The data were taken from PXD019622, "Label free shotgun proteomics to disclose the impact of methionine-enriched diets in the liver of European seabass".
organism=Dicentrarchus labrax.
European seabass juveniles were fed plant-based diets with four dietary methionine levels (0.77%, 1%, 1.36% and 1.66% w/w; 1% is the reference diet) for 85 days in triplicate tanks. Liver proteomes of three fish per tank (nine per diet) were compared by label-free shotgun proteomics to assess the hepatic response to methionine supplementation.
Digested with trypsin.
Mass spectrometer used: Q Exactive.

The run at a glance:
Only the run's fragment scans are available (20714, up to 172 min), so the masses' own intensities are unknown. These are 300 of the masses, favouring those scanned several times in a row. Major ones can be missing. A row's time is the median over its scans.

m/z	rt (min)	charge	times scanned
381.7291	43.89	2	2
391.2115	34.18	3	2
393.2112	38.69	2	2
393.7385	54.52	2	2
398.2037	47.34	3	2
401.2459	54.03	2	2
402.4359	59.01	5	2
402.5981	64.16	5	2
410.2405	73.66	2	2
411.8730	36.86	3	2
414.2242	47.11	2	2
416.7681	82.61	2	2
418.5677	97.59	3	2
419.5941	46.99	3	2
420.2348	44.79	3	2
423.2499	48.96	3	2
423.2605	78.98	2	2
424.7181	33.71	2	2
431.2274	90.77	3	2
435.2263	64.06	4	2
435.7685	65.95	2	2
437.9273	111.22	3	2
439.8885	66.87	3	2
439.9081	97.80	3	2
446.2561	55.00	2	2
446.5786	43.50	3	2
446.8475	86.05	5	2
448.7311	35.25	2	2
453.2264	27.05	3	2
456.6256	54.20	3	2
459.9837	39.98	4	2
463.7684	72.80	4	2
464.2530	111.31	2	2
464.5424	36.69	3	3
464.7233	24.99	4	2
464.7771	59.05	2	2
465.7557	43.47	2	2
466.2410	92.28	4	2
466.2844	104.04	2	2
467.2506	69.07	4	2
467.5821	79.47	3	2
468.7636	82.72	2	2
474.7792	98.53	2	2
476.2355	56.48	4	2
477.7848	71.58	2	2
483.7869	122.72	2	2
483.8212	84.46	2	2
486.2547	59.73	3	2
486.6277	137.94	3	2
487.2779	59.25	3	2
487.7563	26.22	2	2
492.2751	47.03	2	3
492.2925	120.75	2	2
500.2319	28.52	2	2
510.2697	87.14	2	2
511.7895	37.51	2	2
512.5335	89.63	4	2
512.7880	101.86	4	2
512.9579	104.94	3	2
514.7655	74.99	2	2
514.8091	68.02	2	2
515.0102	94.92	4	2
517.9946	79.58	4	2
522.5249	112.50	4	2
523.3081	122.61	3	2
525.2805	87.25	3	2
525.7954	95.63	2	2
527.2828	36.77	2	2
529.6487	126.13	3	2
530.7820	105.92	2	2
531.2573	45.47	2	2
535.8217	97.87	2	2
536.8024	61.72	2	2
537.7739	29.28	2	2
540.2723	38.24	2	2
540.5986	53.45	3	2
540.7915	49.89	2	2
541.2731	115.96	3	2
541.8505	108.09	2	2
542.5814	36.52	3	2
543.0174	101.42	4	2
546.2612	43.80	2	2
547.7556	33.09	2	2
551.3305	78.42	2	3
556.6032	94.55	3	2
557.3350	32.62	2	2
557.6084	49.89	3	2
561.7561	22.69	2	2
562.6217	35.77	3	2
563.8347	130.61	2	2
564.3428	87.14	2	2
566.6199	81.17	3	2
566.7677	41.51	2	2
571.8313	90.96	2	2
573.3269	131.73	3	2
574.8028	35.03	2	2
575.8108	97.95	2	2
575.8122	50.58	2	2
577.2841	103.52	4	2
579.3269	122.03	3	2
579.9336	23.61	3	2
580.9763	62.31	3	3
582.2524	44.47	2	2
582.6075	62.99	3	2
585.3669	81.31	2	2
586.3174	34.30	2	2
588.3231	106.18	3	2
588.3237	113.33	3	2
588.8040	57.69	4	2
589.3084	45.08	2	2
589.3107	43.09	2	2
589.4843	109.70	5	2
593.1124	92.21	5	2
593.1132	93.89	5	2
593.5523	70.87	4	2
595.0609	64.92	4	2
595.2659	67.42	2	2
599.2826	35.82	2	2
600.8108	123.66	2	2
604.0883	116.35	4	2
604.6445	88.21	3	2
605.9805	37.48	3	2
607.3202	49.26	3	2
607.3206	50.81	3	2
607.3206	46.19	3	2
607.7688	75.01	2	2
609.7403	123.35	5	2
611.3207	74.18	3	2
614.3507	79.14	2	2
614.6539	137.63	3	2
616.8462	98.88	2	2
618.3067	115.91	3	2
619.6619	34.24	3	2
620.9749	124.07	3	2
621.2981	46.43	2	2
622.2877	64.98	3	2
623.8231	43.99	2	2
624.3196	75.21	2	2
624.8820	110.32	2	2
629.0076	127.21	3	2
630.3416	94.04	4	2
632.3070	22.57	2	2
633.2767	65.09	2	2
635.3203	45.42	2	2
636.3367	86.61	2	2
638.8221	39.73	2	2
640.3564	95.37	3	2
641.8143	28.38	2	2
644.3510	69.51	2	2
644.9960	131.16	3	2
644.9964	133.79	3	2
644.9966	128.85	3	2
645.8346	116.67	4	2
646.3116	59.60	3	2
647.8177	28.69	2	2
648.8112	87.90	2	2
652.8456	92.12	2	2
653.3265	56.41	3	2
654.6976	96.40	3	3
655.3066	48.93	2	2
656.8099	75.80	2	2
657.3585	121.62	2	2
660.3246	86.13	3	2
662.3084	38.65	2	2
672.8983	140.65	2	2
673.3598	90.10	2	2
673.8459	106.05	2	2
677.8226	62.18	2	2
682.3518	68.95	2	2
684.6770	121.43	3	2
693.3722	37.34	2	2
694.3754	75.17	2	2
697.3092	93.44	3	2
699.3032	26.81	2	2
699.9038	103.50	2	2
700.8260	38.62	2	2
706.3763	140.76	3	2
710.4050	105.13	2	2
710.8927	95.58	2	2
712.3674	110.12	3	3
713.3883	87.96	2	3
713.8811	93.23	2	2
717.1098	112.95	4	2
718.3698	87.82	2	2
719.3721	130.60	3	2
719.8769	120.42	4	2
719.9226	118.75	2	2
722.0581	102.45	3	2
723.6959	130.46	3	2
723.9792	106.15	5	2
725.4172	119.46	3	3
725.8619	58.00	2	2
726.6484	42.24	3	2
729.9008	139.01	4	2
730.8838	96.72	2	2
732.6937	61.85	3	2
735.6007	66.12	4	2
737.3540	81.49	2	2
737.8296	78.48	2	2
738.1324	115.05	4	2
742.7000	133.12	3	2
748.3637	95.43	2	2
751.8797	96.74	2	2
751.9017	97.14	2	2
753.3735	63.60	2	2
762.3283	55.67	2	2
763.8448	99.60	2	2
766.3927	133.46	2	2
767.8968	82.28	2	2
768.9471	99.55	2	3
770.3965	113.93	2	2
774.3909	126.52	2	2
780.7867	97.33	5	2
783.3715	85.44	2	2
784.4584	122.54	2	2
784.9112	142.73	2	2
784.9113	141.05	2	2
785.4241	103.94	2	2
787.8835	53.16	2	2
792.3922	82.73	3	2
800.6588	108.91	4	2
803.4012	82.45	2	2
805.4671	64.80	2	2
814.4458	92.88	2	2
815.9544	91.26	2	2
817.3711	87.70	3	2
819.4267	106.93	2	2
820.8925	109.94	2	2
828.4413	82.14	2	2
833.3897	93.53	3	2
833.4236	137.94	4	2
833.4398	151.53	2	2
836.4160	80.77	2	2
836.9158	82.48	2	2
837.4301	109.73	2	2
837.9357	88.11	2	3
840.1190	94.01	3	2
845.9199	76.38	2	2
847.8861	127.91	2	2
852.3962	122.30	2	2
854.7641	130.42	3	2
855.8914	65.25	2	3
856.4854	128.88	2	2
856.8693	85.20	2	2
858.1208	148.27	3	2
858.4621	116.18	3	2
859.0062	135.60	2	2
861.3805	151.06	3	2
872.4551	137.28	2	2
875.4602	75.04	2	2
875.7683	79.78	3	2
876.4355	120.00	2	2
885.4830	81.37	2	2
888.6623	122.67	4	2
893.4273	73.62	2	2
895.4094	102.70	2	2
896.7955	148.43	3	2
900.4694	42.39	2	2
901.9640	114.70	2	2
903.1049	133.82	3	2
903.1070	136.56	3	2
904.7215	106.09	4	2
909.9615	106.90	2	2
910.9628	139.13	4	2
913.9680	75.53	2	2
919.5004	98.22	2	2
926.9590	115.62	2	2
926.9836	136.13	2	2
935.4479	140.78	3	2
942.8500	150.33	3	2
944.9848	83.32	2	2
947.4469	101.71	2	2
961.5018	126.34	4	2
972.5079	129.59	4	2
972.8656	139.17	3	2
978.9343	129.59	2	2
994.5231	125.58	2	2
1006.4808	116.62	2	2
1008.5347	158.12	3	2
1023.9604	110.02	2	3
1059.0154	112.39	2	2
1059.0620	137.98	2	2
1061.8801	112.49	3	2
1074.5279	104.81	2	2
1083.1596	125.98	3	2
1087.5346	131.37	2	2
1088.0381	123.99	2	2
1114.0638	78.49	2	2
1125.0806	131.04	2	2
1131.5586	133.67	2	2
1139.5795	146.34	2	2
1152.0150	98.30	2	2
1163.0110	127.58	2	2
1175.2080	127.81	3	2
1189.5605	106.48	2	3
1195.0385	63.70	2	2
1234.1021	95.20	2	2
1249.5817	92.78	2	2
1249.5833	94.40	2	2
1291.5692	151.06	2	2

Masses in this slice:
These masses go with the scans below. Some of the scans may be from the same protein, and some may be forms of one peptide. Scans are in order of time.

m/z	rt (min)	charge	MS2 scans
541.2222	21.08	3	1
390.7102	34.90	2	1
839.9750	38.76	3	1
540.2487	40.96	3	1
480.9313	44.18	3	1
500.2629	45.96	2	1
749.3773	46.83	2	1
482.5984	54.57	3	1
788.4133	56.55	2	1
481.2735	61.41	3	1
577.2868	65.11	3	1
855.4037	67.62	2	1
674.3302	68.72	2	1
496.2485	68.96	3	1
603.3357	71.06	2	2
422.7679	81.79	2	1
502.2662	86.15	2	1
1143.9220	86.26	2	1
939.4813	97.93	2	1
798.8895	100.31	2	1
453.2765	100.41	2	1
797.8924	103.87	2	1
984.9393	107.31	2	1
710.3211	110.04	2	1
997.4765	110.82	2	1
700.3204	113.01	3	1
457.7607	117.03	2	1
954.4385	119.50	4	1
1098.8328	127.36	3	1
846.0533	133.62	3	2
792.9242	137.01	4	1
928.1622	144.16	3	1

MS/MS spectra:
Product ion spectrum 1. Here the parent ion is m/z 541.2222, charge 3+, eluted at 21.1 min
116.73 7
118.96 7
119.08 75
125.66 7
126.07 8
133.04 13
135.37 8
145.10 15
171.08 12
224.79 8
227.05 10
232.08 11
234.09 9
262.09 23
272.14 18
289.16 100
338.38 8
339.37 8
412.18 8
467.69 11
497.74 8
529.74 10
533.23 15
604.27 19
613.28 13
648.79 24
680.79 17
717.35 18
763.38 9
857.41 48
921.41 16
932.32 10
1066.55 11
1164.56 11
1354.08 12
Match: TC[Carbamidomethyl]AC[Carbamidomethyl]AHGM[Oxidation]LAEDNR [99%]
Interpreted peaks:
- 133.04: imm C(cam)
- 232.08: internal C[Carbamidomethyl]A
- 234.09: a2
- 262.09: b2
- 272.14: y2-17
- 289.16: y2
- 497.74: y9-64(2+)
- 529.74: y9(2+)
- 533.23: y4
- 604.27: y5
- 648.79: y12-64(2+)
- 680.79: y12(2+)
- 717.35: y6
- 857.41: y8-64
- 921.41: y8

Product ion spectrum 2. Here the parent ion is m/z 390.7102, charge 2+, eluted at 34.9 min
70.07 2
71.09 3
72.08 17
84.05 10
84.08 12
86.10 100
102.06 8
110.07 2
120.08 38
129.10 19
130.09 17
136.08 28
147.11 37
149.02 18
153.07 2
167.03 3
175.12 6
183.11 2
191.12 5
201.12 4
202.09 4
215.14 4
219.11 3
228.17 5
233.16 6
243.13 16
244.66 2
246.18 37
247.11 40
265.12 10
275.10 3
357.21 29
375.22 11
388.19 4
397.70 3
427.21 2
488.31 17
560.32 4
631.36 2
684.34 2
Match: no confident match

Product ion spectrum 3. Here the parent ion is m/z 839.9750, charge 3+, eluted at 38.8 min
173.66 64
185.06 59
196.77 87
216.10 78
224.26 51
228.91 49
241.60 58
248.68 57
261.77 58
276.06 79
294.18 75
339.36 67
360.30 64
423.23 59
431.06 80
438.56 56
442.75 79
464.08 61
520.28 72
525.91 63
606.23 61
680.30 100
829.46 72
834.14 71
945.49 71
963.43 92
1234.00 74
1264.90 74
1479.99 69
Match: C[Carbamidomethyl]DTEDDC[Carbamidomethyl]GDRSDEPADC[Carbamidomethyl]PEFK [90%]
Interpreted peaks:
- 276.06: b2
- 294.18: y2
- 423.23: y3
- 520.28: y4
- 680.30: y5
- 963.43: y8

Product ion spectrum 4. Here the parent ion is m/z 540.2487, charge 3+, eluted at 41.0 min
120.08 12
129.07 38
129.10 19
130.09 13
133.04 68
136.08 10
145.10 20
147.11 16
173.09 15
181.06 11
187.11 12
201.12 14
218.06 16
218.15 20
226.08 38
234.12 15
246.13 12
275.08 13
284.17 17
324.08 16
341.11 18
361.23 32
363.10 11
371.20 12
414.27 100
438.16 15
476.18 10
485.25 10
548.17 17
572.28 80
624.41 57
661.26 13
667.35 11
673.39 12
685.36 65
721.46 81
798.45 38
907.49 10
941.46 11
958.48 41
Match: AGGC[Carbamidomethyl]SDIC[Carbamidomethyl]LLSNSHK [99%]
Interpreted peaks:
- 129.07: b2
- 129.10: y1-18
- 130.09: y1-17
- 133.04: imm C(cam)
- 147.11: y1
- 234.12: y4-18(2+)
- 275.08: internal GGC[Carbamidomethyl]
- 284.17: y2
- 363.10: internal C[Carbamidomethyl]SD
- 371.20: y3
- 476.18: internal C[Carbamidomethyl]SDI
- 485.25: y4
- 548.17: b6
- 572.28: y5
- 661.26: b7
- 667.35: y6-18
- 685.36: y6
- 798.45: y7
- 941.46: y8-17
- 958.48: y8

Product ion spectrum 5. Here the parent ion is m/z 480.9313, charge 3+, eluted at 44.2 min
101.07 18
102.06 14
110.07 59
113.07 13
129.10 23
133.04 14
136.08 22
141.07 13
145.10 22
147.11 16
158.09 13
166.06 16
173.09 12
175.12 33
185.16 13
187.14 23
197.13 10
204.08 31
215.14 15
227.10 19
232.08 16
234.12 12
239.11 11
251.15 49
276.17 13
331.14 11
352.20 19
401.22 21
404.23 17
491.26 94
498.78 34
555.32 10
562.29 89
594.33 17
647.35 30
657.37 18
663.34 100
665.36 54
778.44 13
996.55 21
Match: LHTLEALTASQTR [99%]
Interpreted peaks:
- 101.07: imm Q
- 102.06: imm E
- 110.07: imm H
- 145.10: internal TA-28
- 158.09: y1-17
- 173.09: internal TA
- 175.12: y1
- 187.14: internal TL-28
- 197.13: internal TL-18
- 215.14: internal TL
- 239.11: internal HT
- 251.15: b2
- 276.17: y2
- 352.20: b3
- 404.23: y3
- 491.26: y4
- 562.29: y5
- 594.33: b5
- 647.35: b6-18
- 663.34: y6
- 665.36: b6
- 778.44: b7

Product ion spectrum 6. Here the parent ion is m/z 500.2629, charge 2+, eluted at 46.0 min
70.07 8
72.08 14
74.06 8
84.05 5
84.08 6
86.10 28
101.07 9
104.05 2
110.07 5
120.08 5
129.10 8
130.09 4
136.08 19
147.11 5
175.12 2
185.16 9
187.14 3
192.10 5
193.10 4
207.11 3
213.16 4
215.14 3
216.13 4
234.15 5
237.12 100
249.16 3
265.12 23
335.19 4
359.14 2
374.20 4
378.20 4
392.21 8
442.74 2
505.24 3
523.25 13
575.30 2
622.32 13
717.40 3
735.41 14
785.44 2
Match: TYLVMGTSK [99%]
Interpreted peaks:
- 72.08: imm V
- 74.06: a1
- 84.08: imm K-17
- 86.10: imm L/I
- 104.05: imm M
- 129.10: y1-18
- 130.09: y1-17
- 136.08: imm Y
- 147.11: y1
- 185.16: internal LV-28
- 213.16: internal LV
- 216.13: y2-18
- 234.15: y2
- 237.12: a2
- 265.12: b2
- 335.19: y3
- 374.20: y4-18
- 378.20: b3
- 392.21: y4
- 505.24: y5-18
- 523.25: y5
- 622.32: y6
- 717.40: y7-18
- 735.41: y7

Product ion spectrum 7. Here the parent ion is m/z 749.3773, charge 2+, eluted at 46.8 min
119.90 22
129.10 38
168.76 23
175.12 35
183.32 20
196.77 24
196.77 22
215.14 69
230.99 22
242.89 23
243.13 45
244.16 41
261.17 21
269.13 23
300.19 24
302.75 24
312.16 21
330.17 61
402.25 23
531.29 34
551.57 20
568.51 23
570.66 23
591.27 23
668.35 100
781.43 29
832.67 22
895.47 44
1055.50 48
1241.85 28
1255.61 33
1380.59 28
Match: LESLC[Carbamidomethyl]NIHENIR [99%]
Interpreted peaks:
- 175.12: y1
- 215.14: a2
- 243.13: b2
- 312.16: b3-18
- 330.17: b3
- 402.25: y3
- 531.29: y4
- 668.35: y5
- 781.43: y6
- 895.47: y7
- 1055.50: y8
- 1255.61: y10

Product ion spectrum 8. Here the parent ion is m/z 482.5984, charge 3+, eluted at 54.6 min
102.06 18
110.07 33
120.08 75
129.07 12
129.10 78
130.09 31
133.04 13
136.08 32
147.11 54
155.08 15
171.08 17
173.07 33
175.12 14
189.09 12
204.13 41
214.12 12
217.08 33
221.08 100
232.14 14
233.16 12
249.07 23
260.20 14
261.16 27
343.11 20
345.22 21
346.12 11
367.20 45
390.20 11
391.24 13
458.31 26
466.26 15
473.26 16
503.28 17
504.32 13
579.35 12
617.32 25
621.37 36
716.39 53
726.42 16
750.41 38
Match: KPDHELFLVYGK [99%]
Interpreted peaks:
- 102.06: imm E
- 110.07: imm H
- 120.08: imm F
- 129.10: y1-18
- 130.09: y1-17
- 136.08: imm Y
- 147.11: y1
- 204.13: y2
- 367.20: y3
- 466.26: y4
- 579.35: y5
- 726.42: y6

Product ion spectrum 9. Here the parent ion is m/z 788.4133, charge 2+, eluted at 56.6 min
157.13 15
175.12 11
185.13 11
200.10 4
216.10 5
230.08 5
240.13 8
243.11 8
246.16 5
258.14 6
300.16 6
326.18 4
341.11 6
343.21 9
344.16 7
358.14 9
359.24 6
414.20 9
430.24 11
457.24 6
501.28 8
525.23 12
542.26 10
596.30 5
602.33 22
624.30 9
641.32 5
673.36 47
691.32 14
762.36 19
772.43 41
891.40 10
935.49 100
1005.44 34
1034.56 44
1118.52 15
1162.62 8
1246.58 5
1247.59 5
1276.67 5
Match: ALDNQVYVATASPAR [99%]
Interpreted peaks:
- 157.13: a2
- 175.12: y1
- 185.13: b2
- 230.08: internal DN
- 243.11: internal NQ
- 246.16: y2
- 300.16: b3
- 326.18: y3-17
- 343.21: y3
- 358.14: internal DNQ
- 414.20: b4
- 430.24: y4
- 501.28: y5
- 525.23: b5-17
- 542.26: b5
- 602.33: y6
- 624.30: b6-17
- 641.32: b6
- 673.36: y7
- 772.43: y8
- 935.49: y9
- 1034.56: y10
- 1162.62: y11
- 1276.67: y12
Probable second peptide in the scan: LSGAQINEAGC[Carbamidomethyl]DLAR [z=2] - b3 258.14, y3 359.24, b5 457.24, y6 691.32, y7 762.36, y8 891.40, y9 1005.44, y10 1118.52, y11 1246.58

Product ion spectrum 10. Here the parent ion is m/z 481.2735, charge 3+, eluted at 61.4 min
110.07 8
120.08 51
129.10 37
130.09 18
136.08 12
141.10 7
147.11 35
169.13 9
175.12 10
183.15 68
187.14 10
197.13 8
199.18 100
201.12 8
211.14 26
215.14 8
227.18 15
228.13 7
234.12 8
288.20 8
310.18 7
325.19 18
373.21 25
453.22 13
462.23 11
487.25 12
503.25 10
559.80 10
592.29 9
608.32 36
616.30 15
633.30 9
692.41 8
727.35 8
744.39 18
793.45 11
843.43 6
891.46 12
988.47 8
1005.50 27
Match: LLPLNFKENPEK [99%]
Interpreted peaks:
- 120.08: imm F
- 129.10: y1-18
- 130.09: y1-17
- 147.11: y1
- 183.15: internal LP-28
- 199.18: a2
- 211.14: internal LP
- 227.18: b2
- 228.13: internal LN
- 325.19: internal PLN
- 373.21: y3
- 487.25: y4
- 503.25: y8(2+)
- 559.80: y9(2+)
- 608.32: y10(2+)
- 616.30: y5
- 744.39: y6
- 891.46: y7
- 988.47: y8-17
- 1005.50: y8

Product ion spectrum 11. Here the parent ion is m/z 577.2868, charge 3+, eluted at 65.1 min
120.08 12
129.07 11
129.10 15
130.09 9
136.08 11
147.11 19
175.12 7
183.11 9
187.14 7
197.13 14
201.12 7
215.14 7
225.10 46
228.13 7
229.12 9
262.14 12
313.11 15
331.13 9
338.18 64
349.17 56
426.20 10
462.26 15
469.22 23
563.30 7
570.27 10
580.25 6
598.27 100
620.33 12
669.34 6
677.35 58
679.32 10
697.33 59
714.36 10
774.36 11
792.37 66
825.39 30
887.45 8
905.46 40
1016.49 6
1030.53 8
Match: no peptide assigned

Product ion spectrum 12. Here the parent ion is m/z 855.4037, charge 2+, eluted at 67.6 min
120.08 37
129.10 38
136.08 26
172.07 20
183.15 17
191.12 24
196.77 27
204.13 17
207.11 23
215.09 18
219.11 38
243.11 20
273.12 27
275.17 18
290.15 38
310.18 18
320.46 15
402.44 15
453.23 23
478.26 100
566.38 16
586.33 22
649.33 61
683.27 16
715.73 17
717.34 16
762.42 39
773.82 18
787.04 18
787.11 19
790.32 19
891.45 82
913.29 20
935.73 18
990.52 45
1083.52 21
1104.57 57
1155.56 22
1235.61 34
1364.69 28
Match: MTNGAMNVEIGNPAYK [99%]
Interpreted peaks:
- 129.10: y1-18
- 136.08: imm Y
- 172.07: internal NG
- 215.09: b2-18
- 243.11: internal NGA
- 273.12: internal TNG
- 310.18: y2
- 478.26: y4
- 649.33: y6
- 762.42: y7
- 891.45: y8
- 990.52: y9
- 1104.57: y10
- 1235.61: y11

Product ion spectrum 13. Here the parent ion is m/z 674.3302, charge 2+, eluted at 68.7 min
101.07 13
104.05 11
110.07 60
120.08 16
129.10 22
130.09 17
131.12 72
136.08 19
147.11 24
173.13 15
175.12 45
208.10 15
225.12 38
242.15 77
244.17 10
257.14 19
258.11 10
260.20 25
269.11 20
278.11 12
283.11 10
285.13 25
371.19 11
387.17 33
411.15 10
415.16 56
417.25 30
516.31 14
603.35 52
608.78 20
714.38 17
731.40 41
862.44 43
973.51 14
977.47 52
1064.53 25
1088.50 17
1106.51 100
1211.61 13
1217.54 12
Match: LQEDMQSVLER [99%]
Interpreted peaks:
- 101.07: imm Q
- 104.05: imm M
- 175.12: y1
- 225.12: b2-17
- 242.15: b2
- 258.11: internal QE
- 371.19: b3
- 417.25: y3
- 516.31: y4
- 603.35: y5
- 608.78: y10-18(2+)
- 714.38: y6-17
- 731.40: y6
- 862.44: y7
- 977.47: y8
- 1088.50: y9-18
- 1106.51: y9
- 1217.54: y10-17

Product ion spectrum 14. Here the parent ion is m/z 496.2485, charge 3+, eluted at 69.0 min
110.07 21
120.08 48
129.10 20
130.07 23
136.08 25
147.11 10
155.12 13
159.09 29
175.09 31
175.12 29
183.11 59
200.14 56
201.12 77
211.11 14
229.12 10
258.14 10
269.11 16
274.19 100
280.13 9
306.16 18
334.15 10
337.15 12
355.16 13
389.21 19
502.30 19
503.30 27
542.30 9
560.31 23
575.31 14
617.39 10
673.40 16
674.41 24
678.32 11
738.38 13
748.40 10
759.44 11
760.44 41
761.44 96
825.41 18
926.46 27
Match: NLFWTSYDANKK [90%]
Interpreted peaks:
- 120.08: imm F
- 129.10: y1-18
- 136.08: imm Y
- 147.11: y1
- 159.09: imm W
- 200.14: a2
- 211.11: b2-17
- 575.31: y5
- 738.38: y6
- 825.41: y7
- 926.46: y8

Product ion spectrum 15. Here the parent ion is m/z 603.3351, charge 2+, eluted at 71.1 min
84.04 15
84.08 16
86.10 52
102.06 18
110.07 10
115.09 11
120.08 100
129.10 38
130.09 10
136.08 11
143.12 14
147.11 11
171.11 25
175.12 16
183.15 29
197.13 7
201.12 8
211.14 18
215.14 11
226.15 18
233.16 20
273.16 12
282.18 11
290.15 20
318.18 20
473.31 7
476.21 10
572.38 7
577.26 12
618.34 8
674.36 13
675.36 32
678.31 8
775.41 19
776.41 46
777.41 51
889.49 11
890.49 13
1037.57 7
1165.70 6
Match: VAFITGGGTGLGR [90%]
Interpreted peaks:
- 86.10: imm L/I
- 120.08: imm F
- 143.12: a2
- 171.11: b2
- 175.12: y1
- 318.18: b3
- 674.36: y8
- 775.41: y9

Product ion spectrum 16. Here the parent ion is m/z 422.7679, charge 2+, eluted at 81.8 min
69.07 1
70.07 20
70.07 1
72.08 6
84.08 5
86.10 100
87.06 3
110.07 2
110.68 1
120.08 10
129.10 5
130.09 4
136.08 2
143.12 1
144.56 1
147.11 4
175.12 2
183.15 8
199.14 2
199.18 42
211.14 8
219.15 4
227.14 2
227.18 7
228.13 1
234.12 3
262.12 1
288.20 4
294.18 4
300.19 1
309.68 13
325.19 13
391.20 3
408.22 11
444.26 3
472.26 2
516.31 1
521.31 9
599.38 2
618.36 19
Against scan 10, this peptide measures about 597.28 Da lighter. Recurring here: that scan's b2 and y1. Shifted by that mass, divided by the ion's charge: scan 10's y7 to 294.18 (y2 here), y8 to 408.22 (y3 here), y10(2+) to 309.68 (y5(2+) here).
Match: LLPLNFK [99%]
Interpreted peaks:
- 70.07: imm P
- 84.08: imm K-17
- 86.10: imm L/I
- 87.06: imm N
- 120.08: imm F
- 129.10: y1-18
- 130.09: y1-17
- 147.11: y1
- 183.15: internal LP-28
- 199.18: a2
- 211.14: internal LP
- 227.18: b2
- 228.13: internal LN
- 234.12: internal NF-28
- 262.12: internal NF
- 294.18: y2
- 309.68: y5(2+)
- 325.19: internal PLN
- 391.20: y3-17
- 408.22: y3
- 472.26: internal PLNF
- 521.31: y4
- 618.36: y5

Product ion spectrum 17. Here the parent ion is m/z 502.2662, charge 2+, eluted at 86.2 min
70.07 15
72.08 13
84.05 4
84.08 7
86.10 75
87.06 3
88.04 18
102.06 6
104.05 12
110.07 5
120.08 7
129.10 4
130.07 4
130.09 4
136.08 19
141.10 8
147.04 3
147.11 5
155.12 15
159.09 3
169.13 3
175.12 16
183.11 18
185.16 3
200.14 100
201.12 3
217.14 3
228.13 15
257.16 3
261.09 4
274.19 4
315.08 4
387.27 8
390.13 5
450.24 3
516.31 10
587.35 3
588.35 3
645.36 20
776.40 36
Match: NIMEELVR [99%]
Interpreted peaks:
- 72.08: imm V
- 84.05: imm E-18
- 86.10: imm L/I
- 87.06: a1
- 102.06: imm E
- 104.05: imm M
- 175.12: y1
- 200.14: a2
- 228.13: b2
- 257.16: y2-17
- 261.09: internal ME
- 274.19: y2
- 387.27: y3
- 390.13: internal MEE
- 516.31: y4
- 645.36: y5
- 776.40: y6

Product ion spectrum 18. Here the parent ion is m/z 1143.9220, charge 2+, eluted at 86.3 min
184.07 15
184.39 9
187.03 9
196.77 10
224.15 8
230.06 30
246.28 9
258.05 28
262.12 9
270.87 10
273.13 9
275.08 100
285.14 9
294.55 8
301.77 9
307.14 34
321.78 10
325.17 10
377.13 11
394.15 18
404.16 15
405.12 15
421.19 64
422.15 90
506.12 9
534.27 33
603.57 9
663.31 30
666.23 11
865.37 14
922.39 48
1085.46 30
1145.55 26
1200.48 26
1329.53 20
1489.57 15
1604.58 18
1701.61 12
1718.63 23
Match: C[Carbamidomethyl]NFFNDC[Carbamidomethyl]EDYGSDEINC[Carbamidomethyl]K [99%]
Interpreted peaks:
- 258.05: b2-17
- 262.12: internal NF
- 275.08: b2
- 307.14: y2
- 394.15: a3
- 404.16: y3-17
- 405.12: b3-17
- 421.19: y3
- 422.15: b3
- 534.27: y4
- 663.31: y5
- 666.23: b5-17
- 865.37: y7
- 922.39: y8
- 1085.46: y9
- 1200.48: y10
- 1329.53: y11
- 1489.57: y12
- 1604.58: y13
- 1701.61: y14-17
- 1718.63: y14

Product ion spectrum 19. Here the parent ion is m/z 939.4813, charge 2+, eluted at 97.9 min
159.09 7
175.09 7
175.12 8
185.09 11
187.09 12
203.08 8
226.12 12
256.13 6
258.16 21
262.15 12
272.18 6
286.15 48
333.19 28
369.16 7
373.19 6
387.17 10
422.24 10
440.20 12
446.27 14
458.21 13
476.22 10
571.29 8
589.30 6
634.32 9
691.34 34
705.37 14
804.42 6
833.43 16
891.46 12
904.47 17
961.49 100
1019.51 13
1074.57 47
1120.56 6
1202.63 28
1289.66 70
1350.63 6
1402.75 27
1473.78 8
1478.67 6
Match: AMTTALSQLGAQC[Carbamidomethyl]VIASR [99%]
Interpreted peaks:
- 175.09: a2
- 175.12: y1
- 203.08: b2
- 262.15: y2
- 333.19: y3
- 373.19: internal C[Carbamidomethyl]VI
- 387.17: b4-18
- 446.27: y4
- 458.21: b5-18
- 476.22: b5
- 571.29: b6-18
- 589.30: b6
- 705.37: y6
- 833.43: y7
- 904.47: y8
- 961.49: y9
- 1074.57: y10
- 1202.63: y11
- 1289.66: y12
- 1402.75: y13
- 1473.78: y14

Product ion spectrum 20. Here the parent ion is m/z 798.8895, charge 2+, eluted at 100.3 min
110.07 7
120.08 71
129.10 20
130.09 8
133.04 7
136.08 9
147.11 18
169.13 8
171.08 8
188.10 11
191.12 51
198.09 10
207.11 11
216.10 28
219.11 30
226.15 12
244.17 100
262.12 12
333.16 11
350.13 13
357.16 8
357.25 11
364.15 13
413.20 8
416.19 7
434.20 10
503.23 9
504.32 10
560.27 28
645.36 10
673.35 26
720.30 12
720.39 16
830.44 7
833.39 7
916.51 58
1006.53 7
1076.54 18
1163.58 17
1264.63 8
Match: AFNTSC[Carbamidomethyl]PVSEFIPK [99%]
Interpreted peaks:
- 120.08: imm F
- 129.10: y1-18
- 130.09: y1-17
- 133.04: imm C(cam)
- 147.11: y1
- 188.10: internal NT-28
- 191.12: a2
- 198.09: internal NT-18
- 216.10: internal NT
- 219.11: b2
- 226.15: y2-18
- 244.17: y2
- 262.12: internal FN
- 333.16: b3
- 357.16: internal C[Carbamidomethyl]PV
- 357.25: y3
- 364.15: internal SEF
- 413.20: internal PVSE
- 416.19: b4-18
- 434.20: b4
- 503.23: b5-18
- 504.32: y4
- 560.27: internal PVSEF
- 673.35: internal PVSEFI
- 720.39: y6
- 916.51: y8
- 1076.54: y9
- 1163.58: y10
- 1264.63: y11

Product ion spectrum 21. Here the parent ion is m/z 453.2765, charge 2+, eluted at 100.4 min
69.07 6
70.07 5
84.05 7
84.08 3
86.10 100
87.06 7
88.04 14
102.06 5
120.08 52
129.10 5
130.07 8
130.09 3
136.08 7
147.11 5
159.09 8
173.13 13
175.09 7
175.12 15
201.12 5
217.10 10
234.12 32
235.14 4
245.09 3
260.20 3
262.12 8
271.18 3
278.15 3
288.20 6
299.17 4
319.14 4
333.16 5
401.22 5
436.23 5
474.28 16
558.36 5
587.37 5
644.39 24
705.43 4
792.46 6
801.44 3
Match: ISFANLLK [99%]
Interpreted peaks:
- 84.08: imm K-17
- 86.10: imm L/I
- 87.06: imm N
- 120.08: imm F
- 129.10: y1-18
- 130.09: y1-17
- 147.11: y1
- 173.13: a2
- 201.12: b2
- 260.20: y2
- 299.17: internal ANL
- 333.16: internal FAN
- 558.36: y5
- 705.43: y6
- 792.46: y7
Probable second peptide in the scan: NFGIWLR [z=2] - y1 175.12, b2 262.12, y2 288.20, b3 319.14, y3 474.28, y4 587.37, y5 644.39

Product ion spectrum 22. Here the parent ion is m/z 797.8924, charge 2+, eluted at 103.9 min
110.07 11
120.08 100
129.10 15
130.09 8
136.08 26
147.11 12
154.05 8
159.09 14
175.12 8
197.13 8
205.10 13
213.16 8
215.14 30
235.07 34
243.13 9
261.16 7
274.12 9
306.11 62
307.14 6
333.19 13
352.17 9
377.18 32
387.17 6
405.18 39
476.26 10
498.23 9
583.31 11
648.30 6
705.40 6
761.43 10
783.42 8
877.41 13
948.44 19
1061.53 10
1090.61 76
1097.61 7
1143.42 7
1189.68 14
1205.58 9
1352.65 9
Match: ELFGSLATQEGEWK [99%]
Interpreted peaks:
- 120.08: imm F
- 129.10: y1-18
- 130.09: y1-17
- 147.11: y1
- 159.09: imm W
- 215.14: a2
- 243.13: b2
- 333.19: y2
- 648.30: y5
- 877.41: y7
- 948.44: y8
- 1061.53: y9
- 1205.58: y11
- 1352.65: y12
Probable second peptide in the scan: SM[Oxidation]AVVPPISLSTTFK [z=2] - b2 235.07, b3 306.11, b4 405.18, y5 583.31, y7 783.42, y10 1090.61, y11 1189.68

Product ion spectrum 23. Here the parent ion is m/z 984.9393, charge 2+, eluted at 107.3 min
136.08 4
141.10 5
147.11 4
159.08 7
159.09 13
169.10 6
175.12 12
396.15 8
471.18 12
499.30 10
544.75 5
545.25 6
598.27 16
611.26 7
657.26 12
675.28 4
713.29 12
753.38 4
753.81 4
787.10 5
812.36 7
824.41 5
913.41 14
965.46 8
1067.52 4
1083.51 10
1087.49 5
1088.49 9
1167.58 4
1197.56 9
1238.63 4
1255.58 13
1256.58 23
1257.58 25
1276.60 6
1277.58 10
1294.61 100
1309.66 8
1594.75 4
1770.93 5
Match: ETGSGGWPNGLTVDYMER [99%]
Interpreted peaks:
- 136.08: imm Y
- 159.08: internal TG
- 159.09: imm W
- 175.12: y1
- 471.18: b6-18
- 598.27: y4
- 657.26: b7-18
- 675.28: b7
- 713.29: y5
- 812.36: y6
- 913.41: y7
- 1083.51: y9
- 1197.56: y10
- 1276.60: y11-18
- 1277.58: y11-17
- 1294.61: y11

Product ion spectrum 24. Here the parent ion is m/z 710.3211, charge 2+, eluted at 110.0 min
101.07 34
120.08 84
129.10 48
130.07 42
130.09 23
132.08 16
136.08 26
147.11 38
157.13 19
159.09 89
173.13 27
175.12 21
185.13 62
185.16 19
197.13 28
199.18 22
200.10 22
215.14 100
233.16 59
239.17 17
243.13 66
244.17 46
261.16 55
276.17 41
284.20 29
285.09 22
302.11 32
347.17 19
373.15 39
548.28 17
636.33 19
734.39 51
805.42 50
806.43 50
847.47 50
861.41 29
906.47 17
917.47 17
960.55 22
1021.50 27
Match: WDAWNSLGDMPK [90%]
Interpreted peaks:
- 129.10: y1-18
- 130.09: y1-17
- 147.11: y1
- 159.09: imm W
- 244.17: y2
- 302.11: b2
- 373.15: b3
- 861.41: y8

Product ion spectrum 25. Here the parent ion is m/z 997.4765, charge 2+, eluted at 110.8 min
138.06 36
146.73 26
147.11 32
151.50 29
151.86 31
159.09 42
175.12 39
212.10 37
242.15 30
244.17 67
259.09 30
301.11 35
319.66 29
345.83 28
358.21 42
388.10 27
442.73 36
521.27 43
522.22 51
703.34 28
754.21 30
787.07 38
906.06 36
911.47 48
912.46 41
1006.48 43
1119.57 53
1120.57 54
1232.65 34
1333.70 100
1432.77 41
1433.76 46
Match: DGQTC[Carbamidomethyl]VTLLDQELYNPK [99%]
Interpreted peaks:
- 147.11: y1
- 212.10: internal NP
- 244.17: y2
- 301.11: b3
- 358.21: y3
- 521.27: y4
- 911.47: y15(2+)
- 1006.48: y8
- 1119.57: y9
- 1120.57: y9 isotope
- 1232.65: y10
- 1333.70: y11
- 1432.77: y12
- 1433.76: y12 isotope

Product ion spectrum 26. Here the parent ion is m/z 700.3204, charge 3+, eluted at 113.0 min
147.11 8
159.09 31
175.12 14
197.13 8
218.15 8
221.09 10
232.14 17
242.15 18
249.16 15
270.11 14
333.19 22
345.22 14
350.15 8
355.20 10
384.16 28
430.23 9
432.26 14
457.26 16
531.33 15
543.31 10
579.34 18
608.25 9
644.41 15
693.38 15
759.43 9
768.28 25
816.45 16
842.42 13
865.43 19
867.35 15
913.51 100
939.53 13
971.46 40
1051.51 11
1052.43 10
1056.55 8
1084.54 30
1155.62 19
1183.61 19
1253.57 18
Match: YGYLYWSDWGDNPHIGR [99%]
Interpreted peaks:
- 159.09: imm W
- 175.12: y1
- 221.09: b2
- 232.14: y2
- 345.22: y3
- 384.16: b3
- 579.34: y5
- 693.38: y6
- 865.43: y8
- 1051.51: y9
- 1253.57: y11

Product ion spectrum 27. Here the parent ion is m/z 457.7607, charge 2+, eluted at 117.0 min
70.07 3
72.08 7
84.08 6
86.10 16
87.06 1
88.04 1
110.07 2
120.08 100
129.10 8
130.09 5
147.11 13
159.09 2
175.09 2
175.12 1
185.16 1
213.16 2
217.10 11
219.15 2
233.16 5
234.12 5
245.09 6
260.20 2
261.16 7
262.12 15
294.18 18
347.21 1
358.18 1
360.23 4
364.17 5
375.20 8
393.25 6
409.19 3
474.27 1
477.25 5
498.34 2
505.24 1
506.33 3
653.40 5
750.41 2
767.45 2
Match: FNFLVFK [99%]
Interpreted peaks:
- 72.08: imm V
- 84.08: imm K-17
- 86.10: imm L/I
- 87.06: imm N
- 120.08: imm F
- 129.10: y1-18
- 130.09: y1-17
- 147.11: y1
- 185.16: internal LV-28
- 213.16: internal LV
- 233.16: internal FL-28
- 234.12: a2
- 245.09: b2-17
- 261.16: internal FL
- 262.12: b2
- 294.18: y2
- 360.23: internal FLV
- 375.20: internal NFL
- 393.25: y3
- 409.19: b3
- 474.27: internal NFLV
- 505.24: b4-17
- 506.33: y4
- 653.40: y5
- 750.41: y6-17
- 767.45: y6

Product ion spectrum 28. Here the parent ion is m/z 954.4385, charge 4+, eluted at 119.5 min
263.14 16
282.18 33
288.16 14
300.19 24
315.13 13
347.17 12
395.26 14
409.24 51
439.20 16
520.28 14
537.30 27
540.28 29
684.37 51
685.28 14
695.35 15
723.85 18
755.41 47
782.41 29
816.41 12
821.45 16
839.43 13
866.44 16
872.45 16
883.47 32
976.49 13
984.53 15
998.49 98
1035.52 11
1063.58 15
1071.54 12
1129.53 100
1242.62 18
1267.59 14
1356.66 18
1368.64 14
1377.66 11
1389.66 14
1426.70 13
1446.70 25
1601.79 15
Match: LVSLSEQNLVDC[Carbamidomethyl]SRPEGNEGC[Carbamidomethyl]NGGLMDQAFQYVK [90%]
Interpreted peaks:
- 263.14: internal YV
- 282.18: b3-18
- 288.16: internal SLS
- 300.19: b3
- 315.13: internal DQA
- 347.17: internal QAF
- 395.26: b4-18
- 409.24: y3
- 439.20: internal FQY
- 520.28: y4-17
- 537.30: y4
- 684.37: y5
- 755.41: y6
- 866.44: y7-17
- 883.47: y7
- 984.53: b9
- 998.49: y8
- 1129.53: y9
- 1242.62: y10
- 1356.66: y12
- 1601.79: b14

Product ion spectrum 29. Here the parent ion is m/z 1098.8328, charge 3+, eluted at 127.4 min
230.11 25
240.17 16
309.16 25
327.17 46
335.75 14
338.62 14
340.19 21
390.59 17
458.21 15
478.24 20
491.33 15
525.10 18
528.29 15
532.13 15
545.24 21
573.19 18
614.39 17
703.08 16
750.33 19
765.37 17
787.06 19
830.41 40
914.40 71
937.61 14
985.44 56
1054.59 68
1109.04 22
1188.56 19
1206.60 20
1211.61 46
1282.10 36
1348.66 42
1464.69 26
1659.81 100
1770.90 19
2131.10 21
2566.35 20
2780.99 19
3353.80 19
Match: GMSPTQMWC[Carbamidomethyl]NNSQLPVDHILAGSYETAMR [90%]
Interpreted peaks:
- 309.16: internal PTQ-18
- 327.17: internal PTQ
- 458.21: internal PTQM
- 478.24: y4
- 830.41: y15(2+)
- 914.40: y8
- 985.44: y9
- 1188.56: y21(2+)
- 1211.61: y11
- 1348.66: y12
- 1659.81: y15

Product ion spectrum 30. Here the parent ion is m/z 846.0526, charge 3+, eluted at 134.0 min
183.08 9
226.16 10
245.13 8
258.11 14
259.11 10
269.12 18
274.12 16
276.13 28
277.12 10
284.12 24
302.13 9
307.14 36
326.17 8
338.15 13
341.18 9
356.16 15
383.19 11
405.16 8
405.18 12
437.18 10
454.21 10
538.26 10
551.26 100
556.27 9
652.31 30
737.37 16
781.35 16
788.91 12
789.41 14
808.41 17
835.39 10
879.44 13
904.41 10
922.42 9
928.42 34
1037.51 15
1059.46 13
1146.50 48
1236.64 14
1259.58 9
Match: FQESETLSPGNSLSMFETPFC[Carbamidomethyl]K [99%]
Interpreted peaks:
- 245.13: internal PF
- 258.11: internal QE
- 259.11: b2-17
- 269.12: internal PGN
- 276.13: b2
- 277.12: internal FE
- 307.14: y2
- 356.16: internal SPGN
- 405.16: internal PFC[Carbamidomethyl]
- 405.18: b3
- 437.18: y3-17
- 454.21: y3
- 551.26: y4
- 556.27: internal PGNSLS
- 652.31: y5
- 781.35: y6
- 835.39: b7
- 904.41: b8-18
- 922.42: b8
- 928.42: y7
- 1059.46: y8
- 1146.50: y9
- 1259.58: y10

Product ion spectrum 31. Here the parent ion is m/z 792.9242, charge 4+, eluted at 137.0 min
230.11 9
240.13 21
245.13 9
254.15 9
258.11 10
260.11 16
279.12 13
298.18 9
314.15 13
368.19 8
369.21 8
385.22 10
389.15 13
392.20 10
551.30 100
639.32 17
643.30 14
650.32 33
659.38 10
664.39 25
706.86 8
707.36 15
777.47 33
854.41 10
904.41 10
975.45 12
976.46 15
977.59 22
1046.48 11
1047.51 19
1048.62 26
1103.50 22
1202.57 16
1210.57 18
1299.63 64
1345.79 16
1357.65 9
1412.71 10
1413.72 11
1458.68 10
Match: EKPSLFNFTTQELSSNPSLASILIPAHAR [60%]; none of these [40%]
Interpreted peaks:
- 240.13: b2-18
- 298.18: internal PSL
- 369.21: internal PSLA
- 551.30: y5
- 664.39: y6
- 777.47: y7
- 977.59: y9
- 1047.51: b9-17
- 1048.62: y10
- 1345.79: y13
Probable second peptide in the scan: LAMQEFMILPVGAANFHEAMR [z=3] - y5 643.30, y7 904.41, y8 975.45, y9 1046.48, y10 1103.50, y11 1202.57, y12 1299.63, y13 1412.71

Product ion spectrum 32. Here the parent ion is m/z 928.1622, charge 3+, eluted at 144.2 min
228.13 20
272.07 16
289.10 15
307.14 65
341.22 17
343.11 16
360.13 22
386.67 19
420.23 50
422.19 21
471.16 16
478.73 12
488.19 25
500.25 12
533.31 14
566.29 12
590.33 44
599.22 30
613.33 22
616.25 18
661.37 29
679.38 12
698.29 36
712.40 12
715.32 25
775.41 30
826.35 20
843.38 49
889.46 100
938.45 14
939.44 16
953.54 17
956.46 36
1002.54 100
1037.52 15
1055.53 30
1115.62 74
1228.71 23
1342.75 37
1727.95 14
Match: no reliable match

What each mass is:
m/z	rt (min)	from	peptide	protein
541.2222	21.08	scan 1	TC[Carbamidomethyl]AC[Carbamidomethyl]AHGM[Oxidation]LAEDNR	Low density lipoprotein receptor-related protein 1Ab (A0A8C4EJQ8)
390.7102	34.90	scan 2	unknown	-
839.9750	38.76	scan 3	C[Carbamidomethyl]DTEDDC[Carbamidomethyl]GDRSDEPADC[Carbamidomethyl]PEFK	Low density lipoprotein receptor-related protein 1Ab (A0A8C4EJQ8)
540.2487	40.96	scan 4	AGGC[Carbamidomethyl]SDIC[Carbamidomethyl]LLSNSHK	Low density lipoprotein receptor-related protein 1Ab (A0A8C4EJQ8)
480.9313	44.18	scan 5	LHTLEALTASQTR	ACBD5A
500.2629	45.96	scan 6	TYLVMGTSK	NTR domain-containing protein (A0A8C4F0G1)
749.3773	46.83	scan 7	LESLC[Carbamidomethyl]NIHENIR	copa
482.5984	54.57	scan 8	KPDHELFLVYGK	Low density lipoprotein receptor-related protein 1Ab (A0A8C4EJQ8)
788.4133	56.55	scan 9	ALDNQVYVATASPAR	omega-amidase (A0A8P4GG50)
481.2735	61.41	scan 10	LLPLNFKENPEK	serpinc1
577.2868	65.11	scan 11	unknown	-
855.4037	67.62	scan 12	MTNGAMNVEIGNPAYK	Low density lipoprotein receptor-related protein 1Ab (A0A8C4EJQ8)
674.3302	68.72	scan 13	LQEDMQSVLER	ACBD5A
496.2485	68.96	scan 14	NLFWTSYDANKK	Low density lipoprotein receptor-related protein 1Ab (A0A8C4EJQ8)
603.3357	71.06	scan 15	VAFITGGGTGLGR	decr1
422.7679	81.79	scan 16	LLPLNFK	serpinc1
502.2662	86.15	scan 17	NIMEELVR	UDP-glucuronosyltransferase (A0A8C4IFW2)
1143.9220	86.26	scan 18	C[Carbamidomethyl]NFFNDC[Carbamidomethyl]EDYGSDEINC[Carbamidomethyl]K	Low density lipoprotein receptor-related protein 1Ab (A0A8C4EJQ8)
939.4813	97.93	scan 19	AMTTALSQLGAQC[Carbamidomethyl]VIASR	decr1
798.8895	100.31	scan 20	AFNTSC[Carbamidomethyl]PVSEFIPK	fahd1
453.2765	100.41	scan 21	ISFANLLK	msraa
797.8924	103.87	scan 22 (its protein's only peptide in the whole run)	ELFGSLATQEGEWK	nop14 (rests on one peptide)
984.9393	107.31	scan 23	ETGSGGWPNGLTVDYMER	Low density lipoprotein receptor-related protein 1Ab (A0A8C4EJQ8)
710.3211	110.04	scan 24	WDAWNSLGDMPK	ACBD5A
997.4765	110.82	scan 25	DGQTC[Carbamidomethyl]VTLLDQELYNPK	Low density lipoprotein receptor-related protein 1Ab (A0A8C4EJQ8) (or a close relative)
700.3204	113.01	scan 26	YGYLYWSDWGDNPHIGR	Low density lipoprotein receptor-related protein 1Ab (A0A8C4EJQ8)
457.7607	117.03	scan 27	FNFLVFK	UDP-glucuronosyltransferase (A0A8C4IFW2)
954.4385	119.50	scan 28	LVSLSEQNLVDC[Carbamidomethyl]SRPEGNEGC[Carbamidomethyl]NGGLMDQAFQYVK	Cathepsin La (A0A8C4NVS4)
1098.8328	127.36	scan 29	GMSPTQMWC[Carbamidomethyl]NNSQLPVDHILAGSYETAMR	copa
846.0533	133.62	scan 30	FQESETLSPGNSLSMFETPFC[Carbamidomethyl]K	omega-amidase (A0A8P4GG50)
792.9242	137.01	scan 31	EKPSLFNFTTQELSSNPSLASILIPAHAR (uncertain)	Glycogen synthase kinase-3 beta (A0A8P4KBL9), if the peptide is right
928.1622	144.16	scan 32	unknown	-

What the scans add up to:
- Scans 1, 3, 4, 8, 12, 14, 18, 23, 25 and 26: 10 peptides of Low density lipoprotein receptor-related protein 1Ab (LOC127376798, A0A8C4EJQ8). These scans cover residues 317-333, 493-507, 528-539, 1430-1447, 1672-1683, 2178-2191, 3156-3172, 3353-3373, 3760-3777 and 4482-4497 of its 4566 residues. 1 of the peptides could also come from a close relative.
- Scans 5, 13 and 24: 3 peptides of Acyl-CoA-binding domain-containing protein 5 (ACBD5A, E6ZJB2). These scans cover residues 73-84 and 424-447 of its 530 residues.
- Scans 7 and 29: 2 peptides of Coatomer subunit alpha (copa, A0A8C4DT67). These scans cover residues 518-529 and 911-939 of its 1222 residues.
- Scans 9 and 30: 2 peptides of omega-amidase (A0A8P4GG50). These scans cover residues 143-164 and 213-227 of its 296 residues.
- Scans 10 and 16: 2 peptides of Antithrombin-III (serpinc1, A0A8P4GC31). These scans cover residues 190-201 of its 453 residues.
- Scans 15 and 19: 2 peptides of 2,4-dienoyl-CoA reductase [(3E)-enoyl-CoA-producing], mitochondrial (decr1, A0A8P4KTI0). These scans cover residues 74-104 of its 348 residues.
- Scans 17 and 27: 2 peptides of UDP-glucuronosyltransferase (A0A8C4IFW2). These scans cover residues 37-44 and 71-77 of its 529 residues.